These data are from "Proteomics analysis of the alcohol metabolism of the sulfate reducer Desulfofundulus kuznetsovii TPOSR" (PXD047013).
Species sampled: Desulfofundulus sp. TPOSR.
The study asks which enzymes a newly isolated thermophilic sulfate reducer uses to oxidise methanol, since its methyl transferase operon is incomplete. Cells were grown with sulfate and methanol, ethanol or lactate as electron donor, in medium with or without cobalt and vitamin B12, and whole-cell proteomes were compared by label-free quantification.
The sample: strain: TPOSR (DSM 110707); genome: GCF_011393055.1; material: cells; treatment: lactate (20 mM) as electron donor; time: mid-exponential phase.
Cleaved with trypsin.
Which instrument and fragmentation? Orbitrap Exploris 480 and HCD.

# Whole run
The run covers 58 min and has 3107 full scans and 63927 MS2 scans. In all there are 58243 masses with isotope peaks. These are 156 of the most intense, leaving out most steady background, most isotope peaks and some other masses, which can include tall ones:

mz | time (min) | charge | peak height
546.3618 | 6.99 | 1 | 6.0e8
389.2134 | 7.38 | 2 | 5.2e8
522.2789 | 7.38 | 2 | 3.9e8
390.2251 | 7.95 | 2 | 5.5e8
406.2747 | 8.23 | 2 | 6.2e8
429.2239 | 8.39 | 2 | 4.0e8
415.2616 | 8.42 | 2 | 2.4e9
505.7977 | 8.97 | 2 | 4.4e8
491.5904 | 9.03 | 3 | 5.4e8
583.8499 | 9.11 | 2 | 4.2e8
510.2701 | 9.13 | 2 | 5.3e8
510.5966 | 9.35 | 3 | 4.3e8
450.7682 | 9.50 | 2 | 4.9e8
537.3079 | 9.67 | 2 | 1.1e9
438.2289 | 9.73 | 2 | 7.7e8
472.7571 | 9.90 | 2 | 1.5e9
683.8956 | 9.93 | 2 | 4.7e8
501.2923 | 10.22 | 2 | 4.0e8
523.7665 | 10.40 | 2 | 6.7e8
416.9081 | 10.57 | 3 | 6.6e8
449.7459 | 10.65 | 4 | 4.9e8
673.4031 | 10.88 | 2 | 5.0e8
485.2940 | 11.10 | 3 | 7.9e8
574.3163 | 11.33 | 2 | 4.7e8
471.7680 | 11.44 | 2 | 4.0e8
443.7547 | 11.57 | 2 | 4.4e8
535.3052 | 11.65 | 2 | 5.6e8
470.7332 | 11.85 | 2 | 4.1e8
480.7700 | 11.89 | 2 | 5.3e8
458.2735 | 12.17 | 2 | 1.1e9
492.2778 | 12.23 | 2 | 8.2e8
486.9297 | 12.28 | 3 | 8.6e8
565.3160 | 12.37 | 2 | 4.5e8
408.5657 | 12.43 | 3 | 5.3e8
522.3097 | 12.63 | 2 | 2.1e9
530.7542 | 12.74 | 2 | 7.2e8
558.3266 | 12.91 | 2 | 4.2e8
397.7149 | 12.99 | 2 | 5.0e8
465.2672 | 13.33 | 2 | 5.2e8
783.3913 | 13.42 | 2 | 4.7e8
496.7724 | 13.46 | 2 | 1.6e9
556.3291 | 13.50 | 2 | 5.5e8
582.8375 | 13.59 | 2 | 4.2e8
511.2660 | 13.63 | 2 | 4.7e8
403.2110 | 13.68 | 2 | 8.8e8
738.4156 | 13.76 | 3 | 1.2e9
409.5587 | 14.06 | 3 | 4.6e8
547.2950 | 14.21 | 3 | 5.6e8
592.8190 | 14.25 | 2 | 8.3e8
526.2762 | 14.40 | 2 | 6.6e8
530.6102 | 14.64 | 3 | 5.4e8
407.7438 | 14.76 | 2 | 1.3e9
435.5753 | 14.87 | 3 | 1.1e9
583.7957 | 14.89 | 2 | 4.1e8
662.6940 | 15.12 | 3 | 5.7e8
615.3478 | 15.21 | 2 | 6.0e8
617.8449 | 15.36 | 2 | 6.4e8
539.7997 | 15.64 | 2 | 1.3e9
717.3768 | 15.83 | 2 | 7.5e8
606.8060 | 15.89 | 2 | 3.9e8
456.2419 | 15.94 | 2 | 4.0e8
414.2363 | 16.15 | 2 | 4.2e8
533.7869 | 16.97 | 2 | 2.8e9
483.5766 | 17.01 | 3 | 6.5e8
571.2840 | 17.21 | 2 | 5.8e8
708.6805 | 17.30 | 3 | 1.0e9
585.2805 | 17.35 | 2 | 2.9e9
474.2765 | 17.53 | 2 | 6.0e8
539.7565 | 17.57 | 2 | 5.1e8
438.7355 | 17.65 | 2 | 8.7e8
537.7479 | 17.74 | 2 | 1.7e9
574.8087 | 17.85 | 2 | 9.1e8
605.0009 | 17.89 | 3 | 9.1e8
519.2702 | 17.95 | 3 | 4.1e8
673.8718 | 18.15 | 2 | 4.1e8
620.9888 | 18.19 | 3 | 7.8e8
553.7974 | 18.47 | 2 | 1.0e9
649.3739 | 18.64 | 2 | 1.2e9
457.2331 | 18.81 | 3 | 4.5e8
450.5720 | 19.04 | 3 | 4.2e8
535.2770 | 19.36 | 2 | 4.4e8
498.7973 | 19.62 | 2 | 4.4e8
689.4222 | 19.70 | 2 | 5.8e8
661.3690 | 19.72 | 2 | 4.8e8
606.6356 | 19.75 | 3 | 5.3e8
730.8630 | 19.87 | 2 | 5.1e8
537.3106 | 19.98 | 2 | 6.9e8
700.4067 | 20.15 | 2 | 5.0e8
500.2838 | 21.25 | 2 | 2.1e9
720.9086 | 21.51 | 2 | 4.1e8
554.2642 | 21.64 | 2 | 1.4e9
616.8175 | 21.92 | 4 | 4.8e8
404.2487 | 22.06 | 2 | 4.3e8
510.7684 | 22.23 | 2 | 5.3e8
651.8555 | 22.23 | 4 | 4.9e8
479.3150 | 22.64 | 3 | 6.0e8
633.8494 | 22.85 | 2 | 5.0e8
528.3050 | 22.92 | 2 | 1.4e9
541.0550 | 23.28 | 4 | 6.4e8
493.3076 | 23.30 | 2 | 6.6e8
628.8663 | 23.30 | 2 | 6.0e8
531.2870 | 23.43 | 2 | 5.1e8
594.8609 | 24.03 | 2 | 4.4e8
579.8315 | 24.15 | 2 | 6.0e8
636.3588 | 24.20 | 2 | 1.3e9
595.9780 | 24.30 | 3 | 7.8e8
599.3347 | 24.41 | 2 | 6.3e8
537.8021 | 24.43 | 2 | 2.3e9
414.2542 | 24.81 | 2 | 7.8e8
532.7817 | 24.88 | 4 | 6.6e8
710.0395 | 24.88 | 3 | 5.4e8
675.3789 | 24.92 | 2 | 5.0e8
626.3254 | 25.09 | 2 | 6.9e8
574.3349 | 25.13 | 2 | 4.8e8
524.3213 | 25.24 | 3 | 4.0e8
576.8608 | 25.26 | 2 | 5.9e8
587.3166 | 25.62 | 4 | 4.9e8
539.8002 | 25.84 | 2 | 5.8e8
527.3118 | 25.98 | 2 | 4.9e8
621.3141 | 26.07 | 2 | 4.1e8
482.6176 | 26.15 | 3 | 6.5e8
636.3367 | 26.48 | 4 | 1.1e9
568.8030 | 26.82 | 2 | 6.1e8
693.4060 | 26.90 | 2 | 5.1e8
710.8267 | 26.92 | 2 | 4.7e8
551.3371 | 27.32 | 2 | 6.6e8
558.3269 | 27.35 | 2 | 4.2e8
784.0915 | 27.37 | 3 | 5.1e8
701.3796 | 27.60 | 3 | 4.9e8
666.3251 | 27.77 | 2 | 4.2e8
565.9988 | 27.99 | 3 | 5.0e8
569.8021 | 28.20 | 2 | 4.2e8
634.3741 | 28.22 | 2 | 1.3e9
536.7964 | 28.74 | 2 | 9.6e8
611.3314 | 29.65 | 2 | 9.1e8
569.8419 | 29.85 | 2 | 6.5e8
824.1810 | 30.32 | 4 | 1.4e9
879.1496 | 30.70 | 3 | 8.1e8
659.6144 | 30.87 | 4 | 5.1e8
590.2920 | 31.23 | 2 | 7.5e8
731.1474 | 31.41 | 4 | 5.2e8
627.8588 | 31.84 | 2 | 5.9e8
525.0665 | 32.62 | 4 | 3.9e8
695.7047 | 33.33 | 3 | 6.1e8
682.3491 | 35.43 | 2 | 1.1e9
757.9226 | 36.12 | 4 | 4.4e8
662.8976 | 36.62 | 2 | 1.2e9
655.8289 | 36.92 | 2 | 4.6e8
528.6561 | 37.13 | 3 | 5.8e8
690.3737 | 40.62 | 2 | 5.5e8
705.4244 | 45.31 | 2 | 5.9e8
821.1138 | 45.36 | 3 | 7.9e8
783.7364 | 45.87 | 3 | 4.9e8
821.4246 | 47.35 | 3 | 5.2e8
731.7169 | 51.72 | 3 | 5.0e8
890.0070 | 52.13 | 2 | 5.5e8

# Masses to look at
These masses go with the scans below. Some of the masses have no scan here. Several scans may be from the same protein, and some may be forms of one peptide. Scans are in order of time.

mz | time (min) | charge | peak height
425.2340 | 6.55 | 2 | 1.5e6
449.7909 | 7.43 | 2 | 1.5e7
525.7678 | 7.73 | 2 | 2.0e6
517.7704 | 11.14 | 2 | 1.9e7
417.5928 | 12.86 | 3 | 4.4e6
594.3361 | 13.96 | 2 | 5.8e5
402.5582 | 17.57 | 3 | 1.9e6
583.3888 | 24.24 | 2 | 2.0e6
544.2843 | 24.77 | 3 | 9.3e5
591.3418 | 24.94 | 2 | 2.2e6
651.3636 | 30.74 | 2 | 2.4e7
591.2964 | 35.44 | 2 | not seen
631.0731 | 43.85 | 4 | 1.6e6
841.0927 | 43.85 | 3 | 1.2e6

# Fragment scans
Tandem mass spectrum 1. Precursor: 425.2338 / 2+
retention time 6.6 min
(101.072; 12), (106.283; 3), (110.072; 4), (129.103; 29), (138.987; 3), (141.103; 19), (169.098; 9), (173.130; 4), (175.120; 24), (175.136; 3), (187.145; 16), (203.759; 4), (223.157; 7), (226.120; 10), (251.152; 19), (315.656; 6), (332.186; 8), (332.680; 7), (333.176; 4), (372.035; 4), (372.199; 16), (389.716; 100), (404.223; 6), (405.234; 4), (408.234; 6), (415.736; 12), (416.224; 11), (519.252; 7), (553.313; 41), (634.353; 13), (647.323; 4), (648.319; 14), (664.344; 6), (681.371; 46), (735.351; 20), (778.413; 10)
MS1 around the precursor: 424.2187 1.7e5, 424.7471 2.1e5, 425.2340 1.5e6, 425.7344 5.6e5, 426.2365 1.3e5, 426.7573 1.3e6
Explained peaks: 175.120 -> y1, 553.313 -> y4, 681.371 -> y5, 389.716 -> y6++, 169.098 -> b2, 664.344 -> y5-NH3, 332.186 -> y5-H2O++, 332.680 -> y5-NH3++, 141.103 -> a2, 226.120 -> PQ internal, 101.072 -> imm Q
Assignment: APQYSKR (medium)
From: Small ribosomal subunit protein uS9 (rpsI, A0A1M6GB14, Desulfofundulus thermosubterraneus), if the peptide is right

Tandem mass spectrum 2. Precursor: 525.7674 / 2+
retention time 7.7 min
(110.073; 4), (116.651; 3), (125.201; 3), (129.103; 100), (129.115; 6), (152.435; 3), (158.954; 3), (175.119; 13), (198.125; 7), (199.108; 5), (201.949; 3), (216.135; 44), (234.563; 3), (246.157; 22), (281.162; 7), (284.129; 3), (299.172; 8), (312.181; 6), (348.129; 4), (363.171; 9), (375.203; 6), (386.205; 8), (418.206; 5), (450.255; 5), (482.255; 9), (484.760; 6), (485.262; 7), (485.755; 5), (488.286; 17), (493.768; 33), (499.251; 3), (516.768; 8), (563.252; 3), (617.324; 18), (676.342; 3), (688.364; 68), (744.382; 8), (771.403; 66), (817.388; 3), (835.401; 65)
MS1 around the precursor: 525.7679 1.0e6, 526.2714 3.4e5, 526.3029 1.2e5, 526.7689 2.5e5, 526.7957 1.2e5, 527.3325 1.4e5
Explained peaks: 175.119 -> y1, 246.157 -> y2, 375.203 -> y3, 488.286 -> y4, 617.324 -> y5, 688.364 -> y6, 835.401 -> y7, 418.206 -> y7++, 482.255 -> y8++, 216.135 -> b2, 363.171 -> b3, 563.252 -> b5, 676.342 -> b6, 771.403 -> y7-CH4SO, 817.388 -> y7-H2O, 386.205 -> y7-CH4SO++, 450.255 -> y8-CH4SO++, 198.125 -> b2-H2O, 199.108 -> b2-NH3, 299.172 -> b3-CH4SO, 499.251 -> b5-CH4SO, 493.768 -> prec-CH4SO++, 516.768 -> prec-H2O++, 129.115 -> imm R
Assignment: SKM(ox)AEIEAR (high)
From: Uncharacterized protein (SAMN02745219_02862, A0A1M6KF00, Desulfofundulus thermosubterraneus)

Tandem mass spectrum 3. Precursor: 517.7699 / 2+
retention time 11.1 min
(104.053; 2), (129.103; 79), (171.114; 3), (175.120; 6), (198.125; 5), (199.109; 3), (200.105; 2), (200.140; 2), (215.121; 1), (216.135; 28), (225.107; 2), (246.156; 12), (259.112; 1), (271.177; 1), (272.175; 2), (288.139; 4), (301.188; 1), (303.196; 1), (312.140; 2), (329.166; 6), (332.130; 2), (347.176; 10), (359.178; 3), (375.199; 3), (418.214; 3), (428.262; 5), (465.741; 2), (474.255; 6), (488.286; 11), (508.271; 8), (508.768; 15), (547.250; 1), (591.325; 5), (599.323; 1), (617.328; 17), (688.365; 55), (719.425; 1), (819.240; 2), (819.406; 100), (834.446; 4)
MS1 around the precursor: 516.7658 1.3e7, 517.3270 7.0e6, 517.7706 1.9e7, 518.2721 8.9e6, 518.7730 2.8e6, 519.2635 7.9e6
Compared with scan 2, the neutral mass is about 15.99 Da lighter. The peaks in common include that scan's b2, y1, y2, y3, y4, y5 and y6. Moved by the same mass, divided by the ion's charge: scan 2's b3 to 347.176, y7 to 819.406, y8++ to 474.255.
Explained peaks: 175.120 -> y1, 246.156 -> y2, 375.199 -> y3, 488.286 -> y4, 617.328 -> y5, 688.365 -> y6, 819.406 -> y7, 474.255 -> y8++, 216.135 -> b2, 347.176 -> b3, 418.214 -> b4, 599.323 -> y5-H2O, 465.741 -> y8-NH3++, 198.125 -> b2-H2O, 199.109 -> b2-NH3, 329.166 -> b3-H2O, 508.768 -> prec-H2O++, 332.130 -> MAE internal, 104.053 -> imm M
Assignment: SKMAEIEAR (high)
From: Uncharacterized protein (SAMN02745219_02862, A0A1M6KF00, Desulfofundulus thermosubterraneus)
Looks chimeric with: QADKYGVPR/2 at m/z 517.28, with 200.105 -> b2, 272.175 -> y2, 428.262 -> y4, 591.325 -> y5, 719.425 -> y6, 834.446 -> y7

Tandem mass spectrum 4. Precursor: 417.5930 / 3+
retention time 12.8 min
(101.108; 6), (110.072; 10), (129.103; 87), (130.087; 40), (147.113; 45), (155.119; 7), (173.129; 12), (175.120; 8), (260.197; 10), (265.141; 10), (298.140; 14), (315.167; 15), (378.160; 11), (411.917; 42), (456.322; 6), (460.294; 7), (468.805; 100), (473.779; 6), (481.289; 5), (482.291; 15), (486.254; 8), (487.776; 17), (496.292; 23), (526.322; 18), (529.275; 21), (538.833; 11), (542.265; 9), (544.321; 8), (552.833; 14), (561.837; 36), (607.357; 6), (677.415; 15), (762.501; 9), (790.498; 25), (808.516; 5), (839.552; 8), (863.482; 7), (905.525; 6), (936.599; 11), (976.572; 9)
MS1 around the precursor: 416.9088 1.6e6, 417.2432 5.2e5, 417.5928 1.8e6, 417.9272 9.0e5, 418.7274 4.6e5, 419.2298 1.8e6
Explained peaks: 147.113 -> y1, 260.197 -> y2, 456.322 -> y4, 839.552 -> y7, 936.599 -> y8, 468.805 -> y8++, 526.322 -> y9++, 561.837 -> y10++, 315.167 -> b3, 496.292 -> b9++, 552.833 -> b10++, 129.103 -> y1-H2O, 130.087 -> y1-NH3, 460.294 -> y8-NH3++, 298.140 -> b3-NH3, 487.776 -> b9-NH3++, 544.321 -> b10-NH3++, 101.108 -> a1, 411.917 -> prec-NH3+++, 481.289 -> PNLR internal, 677.415 -> PNLRPV internal
Assignment: KADPNLRPVLK (high)
From: Small ribosomal subunit protein uS9 (rpsI, A0A1M6GB14, Desulfofundulus thermosubterraneus)

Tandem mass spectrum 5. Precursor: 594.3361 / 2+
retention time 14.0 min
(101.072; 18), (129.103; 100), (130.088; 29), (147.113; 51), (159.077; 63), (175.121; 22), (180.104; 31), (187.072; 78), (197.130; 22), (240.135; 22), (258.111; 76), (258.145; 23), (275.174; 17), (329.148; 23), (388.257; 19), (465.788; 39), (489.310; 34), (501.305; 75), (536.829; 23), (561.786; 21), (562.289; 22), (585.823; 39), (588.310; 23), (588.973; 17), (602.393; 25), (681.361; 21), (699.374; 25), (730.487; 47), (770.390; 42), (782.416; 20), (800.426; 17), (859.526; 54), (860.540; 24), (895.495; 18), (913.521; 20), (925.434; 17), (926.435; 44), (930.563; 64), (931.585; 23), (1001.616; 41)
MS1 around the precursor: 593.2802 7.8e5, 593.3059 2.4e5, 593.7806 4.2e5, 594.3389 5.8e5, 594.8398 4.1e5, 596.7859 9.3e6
Explained peaks: 147.113 -> y1, 275.174 -> y2, 388.257 -> y3, 489.310 -> y4, 602.393 -> y5, 730.487 -> y6, 859.526 -> y7, 930.563 -> y8, 465.788 -> y8++, 1001.616 -> y9, 501.305 -> y9++, 536.829 -> y10++, 187.072 -> b2, 258.111 -> b3, 329.148 -> b4, 699.374 -> b7, 800.426 -> b8, 129.103 -> y1-H2O, 130.088 -> y1-NH3, 258.145 -> y2-NH3, 913.521 -> y8-NH3, 681.361 -> b7-H2O, 782.416 -> b8-H2O, 895.495 -> b9-H2O, 159.077 -> a2, 585.823 -> prec-NH3++, 101.072 -> imm Q
Assignment: N(deam)AAAEKITLQK (high)
From: Uncharacterized protein (SAMN02745219_02862, A0A1M6KF00, Desulfofundulus thermosubterraneus)

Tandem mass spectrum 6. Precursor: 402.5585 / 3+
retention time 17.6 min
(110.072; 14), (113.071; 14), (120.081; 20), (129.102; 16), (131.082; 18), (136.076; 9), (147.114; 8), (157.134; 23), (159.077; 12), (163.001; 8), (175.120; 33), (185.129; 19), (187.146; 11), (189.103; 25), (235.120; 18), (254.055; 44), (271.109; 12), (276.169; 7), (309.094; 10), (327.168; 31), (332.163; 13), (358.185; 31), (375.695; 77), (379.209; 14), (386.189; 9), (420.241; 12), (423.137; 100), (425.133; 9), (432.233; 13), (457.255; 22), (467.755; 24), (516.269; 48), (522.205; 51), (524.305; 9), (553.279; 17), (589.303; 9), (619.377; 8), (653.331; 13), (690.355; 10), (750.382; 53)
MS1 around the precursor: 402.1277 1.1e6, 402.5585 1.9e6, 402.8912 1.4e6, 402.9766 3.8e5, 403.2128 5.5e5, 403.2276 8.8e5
Explained peaks: 175.120 -> y1, 379.209 -> y3, 516.269 -> y4, 653.331 -> y5, 327.168 -> y5++, 750.382 -> y6, 375.695 -> y6++, 432.233 -> y7++, 467.755 -> y8++, 159.077 -> b2, 131.082 -> a2, 157.134 -> IA-CO internal, 185.129 -> IA internal, 235.120 -> PH internal, 110.072 -> imm H, 120.081 -> imm F
Assignment: GTIALPHHFGR (high)
From: (2R)-sulfolactate sulfo-lyase subunit beta (SAMN02745219_00775, A0A1M6CVZ7, Desulfofundulus thermosubterraneus)

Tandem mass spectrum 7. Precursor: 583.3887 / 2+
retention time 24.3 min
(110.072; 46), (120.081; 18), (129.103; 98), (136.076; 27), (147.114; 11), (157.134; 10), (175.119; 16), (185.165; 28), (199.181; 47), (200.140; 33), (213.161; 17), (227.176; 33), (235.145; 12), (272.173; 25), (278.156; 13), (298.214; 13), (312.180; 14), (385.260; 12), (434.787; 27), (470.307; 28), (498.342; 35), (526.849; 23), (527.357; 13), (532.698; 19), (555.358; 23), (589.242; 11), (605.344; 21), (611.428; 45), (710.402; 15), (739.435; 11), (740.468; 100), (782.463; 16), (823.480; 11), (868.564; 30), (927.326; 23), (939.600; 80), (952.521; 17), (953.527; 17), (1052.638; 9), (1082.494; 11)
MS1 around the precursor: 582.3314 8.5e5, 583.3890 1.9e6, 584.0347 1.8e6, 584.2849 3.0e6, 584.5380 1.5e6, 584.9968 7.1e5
Explained peaks: 175.119 -> y1, 272.173 -> y2, 385.260 -> y3, 498.342 -> y4, 611.428 -> y5, 740.468 -> y6, 868.564 -> y7, 434.787 -> y7++, 939.600 -> y8, 470.307 -> y8++, 526.849 -> y9++, 227.176 -> b2, 298.214 -> b3, 555.358 -> b5, 199.181 -> a2, 527.357 -> a5, 200.140 -> AK internal
Assignment: LLAKEIIIPR (high)
From: NADH-quinone oxidoreductase subunit H (nuoH, A0A6N7IRI9, Desulfofundulus thermobenzoicus)

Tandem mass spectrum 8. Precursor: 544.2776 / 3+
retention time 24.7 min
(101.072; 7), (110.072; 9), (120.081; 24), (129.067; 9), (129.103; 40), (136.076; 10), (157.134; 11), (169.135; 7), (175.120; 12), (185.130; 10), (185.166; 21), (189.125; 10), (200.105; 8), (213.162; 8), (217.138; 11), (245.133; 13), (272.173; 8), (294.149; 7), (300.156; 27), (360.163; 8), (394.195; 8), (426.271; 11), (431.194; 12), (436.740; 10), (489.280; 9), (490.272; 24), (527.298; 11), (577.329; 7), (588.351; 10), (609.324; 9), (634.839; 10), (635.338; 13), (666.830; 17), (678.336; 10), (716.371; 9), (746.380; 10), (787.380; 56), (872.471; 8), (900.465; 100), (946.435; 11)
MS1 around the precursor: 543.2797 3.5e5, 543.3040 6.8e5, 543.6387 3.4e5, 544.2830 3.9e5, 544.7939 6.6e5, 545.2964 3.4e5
Explained peaks: 175.120 -> y1, 272.173 -> y2, 609.324 -> y10++, 666.830 -> y11++, 716.371 -> y12++, 129.067 -> b2, 200.105 -> b3, 634.839 -> y11-CH4SO++, 101.072 -> a2, 635.338 -> y11-CH4SO++ isotope
Assignment: AGAVDSIM(ox)DVVREPR (fairly high)
From: tRNA-specific adenosine deaminase (tadA, A0A6N7IV47, Desulfofundulus thermobenzoicus)

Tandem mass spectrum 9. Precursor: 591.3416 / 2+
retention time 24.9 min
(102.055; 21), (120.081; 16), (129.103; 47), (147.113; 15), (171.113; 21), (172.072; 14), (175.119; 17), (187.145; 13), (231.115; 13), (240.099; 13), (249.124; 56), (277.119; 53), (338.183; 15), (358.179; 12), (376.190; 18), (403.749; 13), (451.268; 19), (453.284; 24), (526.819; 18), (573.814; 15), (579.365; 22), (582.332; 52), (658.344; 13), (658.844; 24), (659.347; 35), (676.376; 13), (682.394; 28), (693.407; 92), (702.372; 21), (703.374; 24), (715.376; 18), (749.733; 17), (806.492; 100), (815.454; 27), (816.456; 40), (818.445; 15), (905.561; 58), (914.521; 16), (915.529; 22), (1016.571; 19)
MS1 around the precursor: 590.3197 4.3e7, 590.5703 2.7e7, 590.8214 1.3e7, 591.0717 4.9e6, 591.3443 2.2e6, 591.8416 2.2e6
Explained peaks: 175.119 -> y1, 338.183 -> y2, 451.268 -> y3, 579.365 -> y4, 693.407 -> y5, 806.492 -> y6, 403.749 -> y6++, 905.561 -> y7, 453.284 -> y7++, 526.819 -> y8++, 277.119 -> b2, 376.190 -> b3, 676.376 -> y5-NH3, 358.179 -> b3-H2O, 102.055 -> a1, 249.124 -> a2, 582.332 -> prec-H2O++, 120.081 -> imm F
Assignment: EFVINKLYR (high)
From: (2R)-sulfolactate sulfo-lyase subunit beta (SAMN02745219_00775, A0A1M6CVZ7, Desulfofundulus thermosubterraneus)

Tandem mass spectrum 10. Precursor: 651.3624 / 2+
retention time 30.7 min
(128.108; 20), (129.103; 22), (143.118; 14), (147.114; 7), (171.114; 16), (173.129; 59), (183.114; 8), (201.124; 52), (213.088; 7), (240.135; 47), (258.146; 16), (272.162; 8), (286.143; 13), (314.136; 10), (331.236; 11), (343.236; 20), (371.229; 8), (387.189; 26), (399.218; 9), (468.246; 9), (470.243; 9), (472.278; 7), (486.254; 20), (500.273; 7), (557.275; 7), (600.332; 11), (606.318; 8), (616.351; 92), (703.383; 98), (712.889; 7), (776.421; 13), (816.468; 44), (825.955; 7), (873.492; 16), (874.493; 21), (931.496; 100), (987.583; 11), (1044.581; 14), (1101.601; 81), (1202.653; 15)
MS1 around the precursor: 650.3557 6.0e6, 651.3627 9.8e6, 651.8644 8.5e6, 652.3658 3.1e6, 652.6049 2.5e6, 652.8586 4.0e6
Explained peaks: 147.114 -> y1, 331.236 -> y3, 616.351 -> y6, 703.383 -> y7, 816.468 -> y8, 931.496 -> y9, 1044.581 -> y10, 1101.601 -> y11, 1202.653 -> y12, 201.124 -> b2, 258.146 -> b3, 371.229 -> b4, 486.254 -> b5, 129.103 -> y1-H2O, 183.114 -> b2-H2O, 240.135 -> b3-H2O, 468.246 -> b5-H2O, 173.129 -> a2, 343.236 -> a4, 143.118 -> GL-CO internal, 171.114 -> GL internal, 272.162 -> TGL internal, 286.143 -> GLD internal, 387.189 -> TGLD internal, 470.243 -> PGMLA internal
Assignment: VTGLDISPGMLAK (high)
From: Methyltransferase domain-containing protein (GFC01_04210, A0A6N7IPG7, Desulfofundulus thermobenzoicus)

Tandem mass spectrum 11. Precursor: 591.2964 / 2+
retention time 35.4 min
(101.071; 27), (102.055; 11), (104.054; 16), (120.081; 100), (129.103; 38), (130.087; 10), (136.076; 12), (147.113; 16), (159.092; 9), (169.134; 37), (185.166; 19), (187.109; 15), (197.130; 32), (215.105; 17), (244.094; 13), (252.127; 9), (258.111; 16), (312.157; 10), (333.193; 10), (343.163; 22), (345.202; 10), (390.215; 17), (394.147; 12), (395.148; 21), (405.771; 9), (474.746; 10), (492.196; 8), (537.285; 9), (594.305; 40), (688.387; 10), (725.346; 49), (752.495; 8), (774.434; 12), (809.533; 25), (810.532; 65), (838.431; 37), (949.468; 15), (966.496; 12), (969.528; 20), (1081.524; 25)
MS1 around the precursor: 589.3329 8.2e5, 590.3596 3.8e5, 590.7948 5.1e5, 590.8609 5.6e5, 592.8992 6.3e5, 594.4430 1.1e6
Explained peaks: 147.113 -> y1, 333.193 -> y2, 390.215 -> y3, 537.285 -> y4, 594.305 -> y5, 725.346 -> y6, 838.431 -> y7, 966.496 -> y8, 1081.524 -> y9, 215.105 -> b2, 343.163 -> b3, 129.103 -> y1-H2O, 130.087 -> y1-NH3, 949.468 -> y8-NH3, 187.109 -> a2, 244.094 -> DQ internal, 101.071 -> imm Q, 104.054 -> imm M, 120.081 -> imm F, 159.092 -> imm W
Assignment: VDQLMGFGWK isolated at M+1 (high)
From: NADH-quinone oxidoreductase subunit H (nuoH, A0A6N7IRI9, Desulfofundulus thermobenzoicus)

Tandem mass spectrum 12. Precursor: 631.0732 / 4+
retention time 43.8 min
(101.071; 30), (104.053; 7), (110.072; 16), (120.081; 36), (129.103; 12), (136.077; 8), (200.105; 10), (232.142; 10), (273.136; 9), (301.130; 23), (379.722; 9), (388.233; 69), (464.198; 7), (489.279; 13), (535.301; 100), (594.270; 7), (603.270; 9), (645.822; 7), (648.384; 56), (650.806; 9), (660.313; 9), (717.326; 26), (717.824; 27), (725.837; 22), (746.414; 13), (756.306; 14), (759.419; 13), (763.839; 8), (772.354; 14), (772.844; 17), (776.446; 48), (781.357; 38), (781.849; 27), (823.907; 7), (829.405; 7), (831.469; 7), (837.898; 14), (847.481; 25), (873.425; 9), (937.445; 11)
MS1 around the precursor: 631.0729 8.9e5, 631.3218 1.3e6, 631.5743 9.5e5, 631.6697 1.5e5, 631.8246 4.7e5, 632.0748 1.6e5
Explained peaks: 232.142 -> y2, 388.233 -> y4, 535.301 -> y5, 648.384 -> y6, 776.446 -> y7, 847.481 -> y8, 301.130 -> b2, 464.198 -> b3, 756.306 -> b5, 603.270 -> b9++, 717.326 -> b11++, 781.357 -> b12++, 837.898 -> b13++, 873.425 -> b14++, 937.445 -> b15++, 759.419 -> y7-NH3, 594.270 -> b9-H2O++, 650.806 -> b10-H2O++, 772.354 -> b12-H2O++, 772.844 -> b12-NH3++, 273.136 -> a2, 200.105 -> AQ internal, 101.071 -> imm Q, 110.072 -> imm H, 120.081 -> imm F, 136.077 -> imm Y, 717.824 -> b11++ isotope
Assignment: HYYYEKGYTLDQLAQLFGVGR (high)
From: Uncharacterized protein (SAMN02745219_02862, A0A1M6KF00, Desulfofundulus thermosubterraneus)

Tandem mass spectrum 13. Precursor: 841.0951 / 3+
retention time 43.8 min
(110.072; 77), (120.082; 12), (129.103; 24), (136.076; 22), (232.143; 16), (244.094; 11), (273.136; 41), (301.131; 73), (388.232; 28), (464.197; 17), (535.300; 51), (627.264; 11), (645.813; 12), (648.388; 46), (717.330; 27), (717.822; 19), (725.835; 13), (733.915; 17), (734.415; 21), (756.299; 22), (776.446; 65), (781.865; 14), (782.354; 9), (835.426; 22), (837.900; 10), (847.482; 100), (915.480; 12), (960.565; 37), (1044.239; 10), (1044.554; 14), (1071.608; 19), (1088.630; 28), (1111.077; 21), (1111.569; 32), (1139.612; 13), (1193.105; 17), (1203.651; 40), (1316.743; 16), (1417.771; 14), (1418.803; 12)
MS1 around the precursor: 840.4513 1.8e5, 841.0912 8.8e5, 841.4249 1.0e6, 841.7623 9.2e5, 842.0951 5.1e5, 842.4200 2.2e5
Same neutral mass as scan 12, at another charge and at about the same time. The peaks in common include scan 12's b11++, b13++, y2, y4, y5, y6, y7 and y8.
Explained peaks: 232.143 -> y2, 388.232 -> y4, 535.300 -> y5, 648.388 -> y6, 776.446 -> y7, 847.482 -> y8, 960.565 -> y9, 1088.630 -> y10, 1203.651 -> y11, 1316.743 -> y12, 1417.771 -> y13, 1111.077 -> y19++, 301.131 -> b2, 464.197 -> b3, 627.264 -> b4, 756.299 -> b5, 717.330 -> b11++, 837.900 -> b13++, 1071.608 -> y10-NH3, 273.136 -> a2, 835.426 -> prec-NH3+++, 244.094 -> DQ internal, 110.072 -> imm H, 120.082 -> imm F, 136.076 -> imm Y, 1111.569 -> y19++ isotope
Assignment: HYYYEKGYTLDQLAQLFGVGR (high)
From: Uncharacterized protein (SAMN02745219_02862, A0A1M6KF00, Desulfofundulus thermosubterraneus)

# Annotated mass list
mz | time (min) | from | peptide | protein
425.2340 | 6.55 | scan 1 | APQYSKR (uncertain) | rpsI, if the peptide is right
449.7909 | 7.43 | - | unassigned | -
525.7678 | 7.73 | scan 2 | SKM(ox)AEIEAR | Uncharacterized protein (A0A1M6KF00)
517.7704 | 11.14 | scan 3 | SKMAEIEAR | Uncharacterized protein (A0A1M6KF00)
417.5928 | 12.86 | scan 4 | KADPNLRPVLK | rpsI
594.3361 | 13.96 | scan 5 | N(deam)AAAEKITLQK | Uncharacterized protein (A0A1M6KF00)
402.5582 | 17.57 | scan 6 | GTIALPHHFGR | (2R)-sulfolactate sulfo-lyase subunit beta (A0A1M6CVZ7)
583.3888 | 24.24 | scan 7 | LLAKEIIIPR | nuoH
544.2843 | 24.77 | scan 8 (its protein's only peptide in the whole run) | AGAVDSIM(ox)DVVREPR | tadA (rests on one peptide)
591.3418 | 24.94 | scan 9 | EFVINKLYR | (2R)-sulfolactate sulfo-lyase subunit beta (A0A1M6CVZ7)
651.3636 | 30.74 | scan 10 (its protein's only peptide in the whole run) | VTGLDISPGMLAK | Methyltransferase domain-containing protein (A0A6N7IPG7) (rests on one peptide)
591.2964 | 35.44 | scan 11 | VDQLMGFGWK isolated at M+1 | nuoH
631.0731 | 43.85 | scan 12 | HYYYEKGYTLDQLAQLFGVGR | Uncharacterized protein (A0A1M6KF00)
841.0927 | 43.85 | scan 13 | HYYYEKGYTLDQLAQLFGVGR | Uncharacterized protein (A0A1M6KF00)

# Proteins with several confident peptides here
- Scans 2, 3, 5, 12 and 13: 3 peptides of Uncharacterized protein (SAMN02745219_02862, A0A1M6KF00, Desulfofundulus thermosubterraneus). These scans cover residues 6-14, 25-45 and 75-85 of its 85 residues.
- Scans 6 and 9: 2 peptides of (2R)-sulfolactate sulfo-lyase subunit beta (SAMN02745219_00775, A0A1M6CVZ7, Desulfofundulus thermosubterraneus). These scans cover residues 43-53 and 377-385 of its 387 residues.
- Scans 7 and 11: 2 peptides of NADH-quinone oxidoreductase subunit H (nuoH, A0A6N7IRI9, Desulfofundulus thermobenzoicus). These scans cover residues 85-94 and 316-325 of its 350 residues.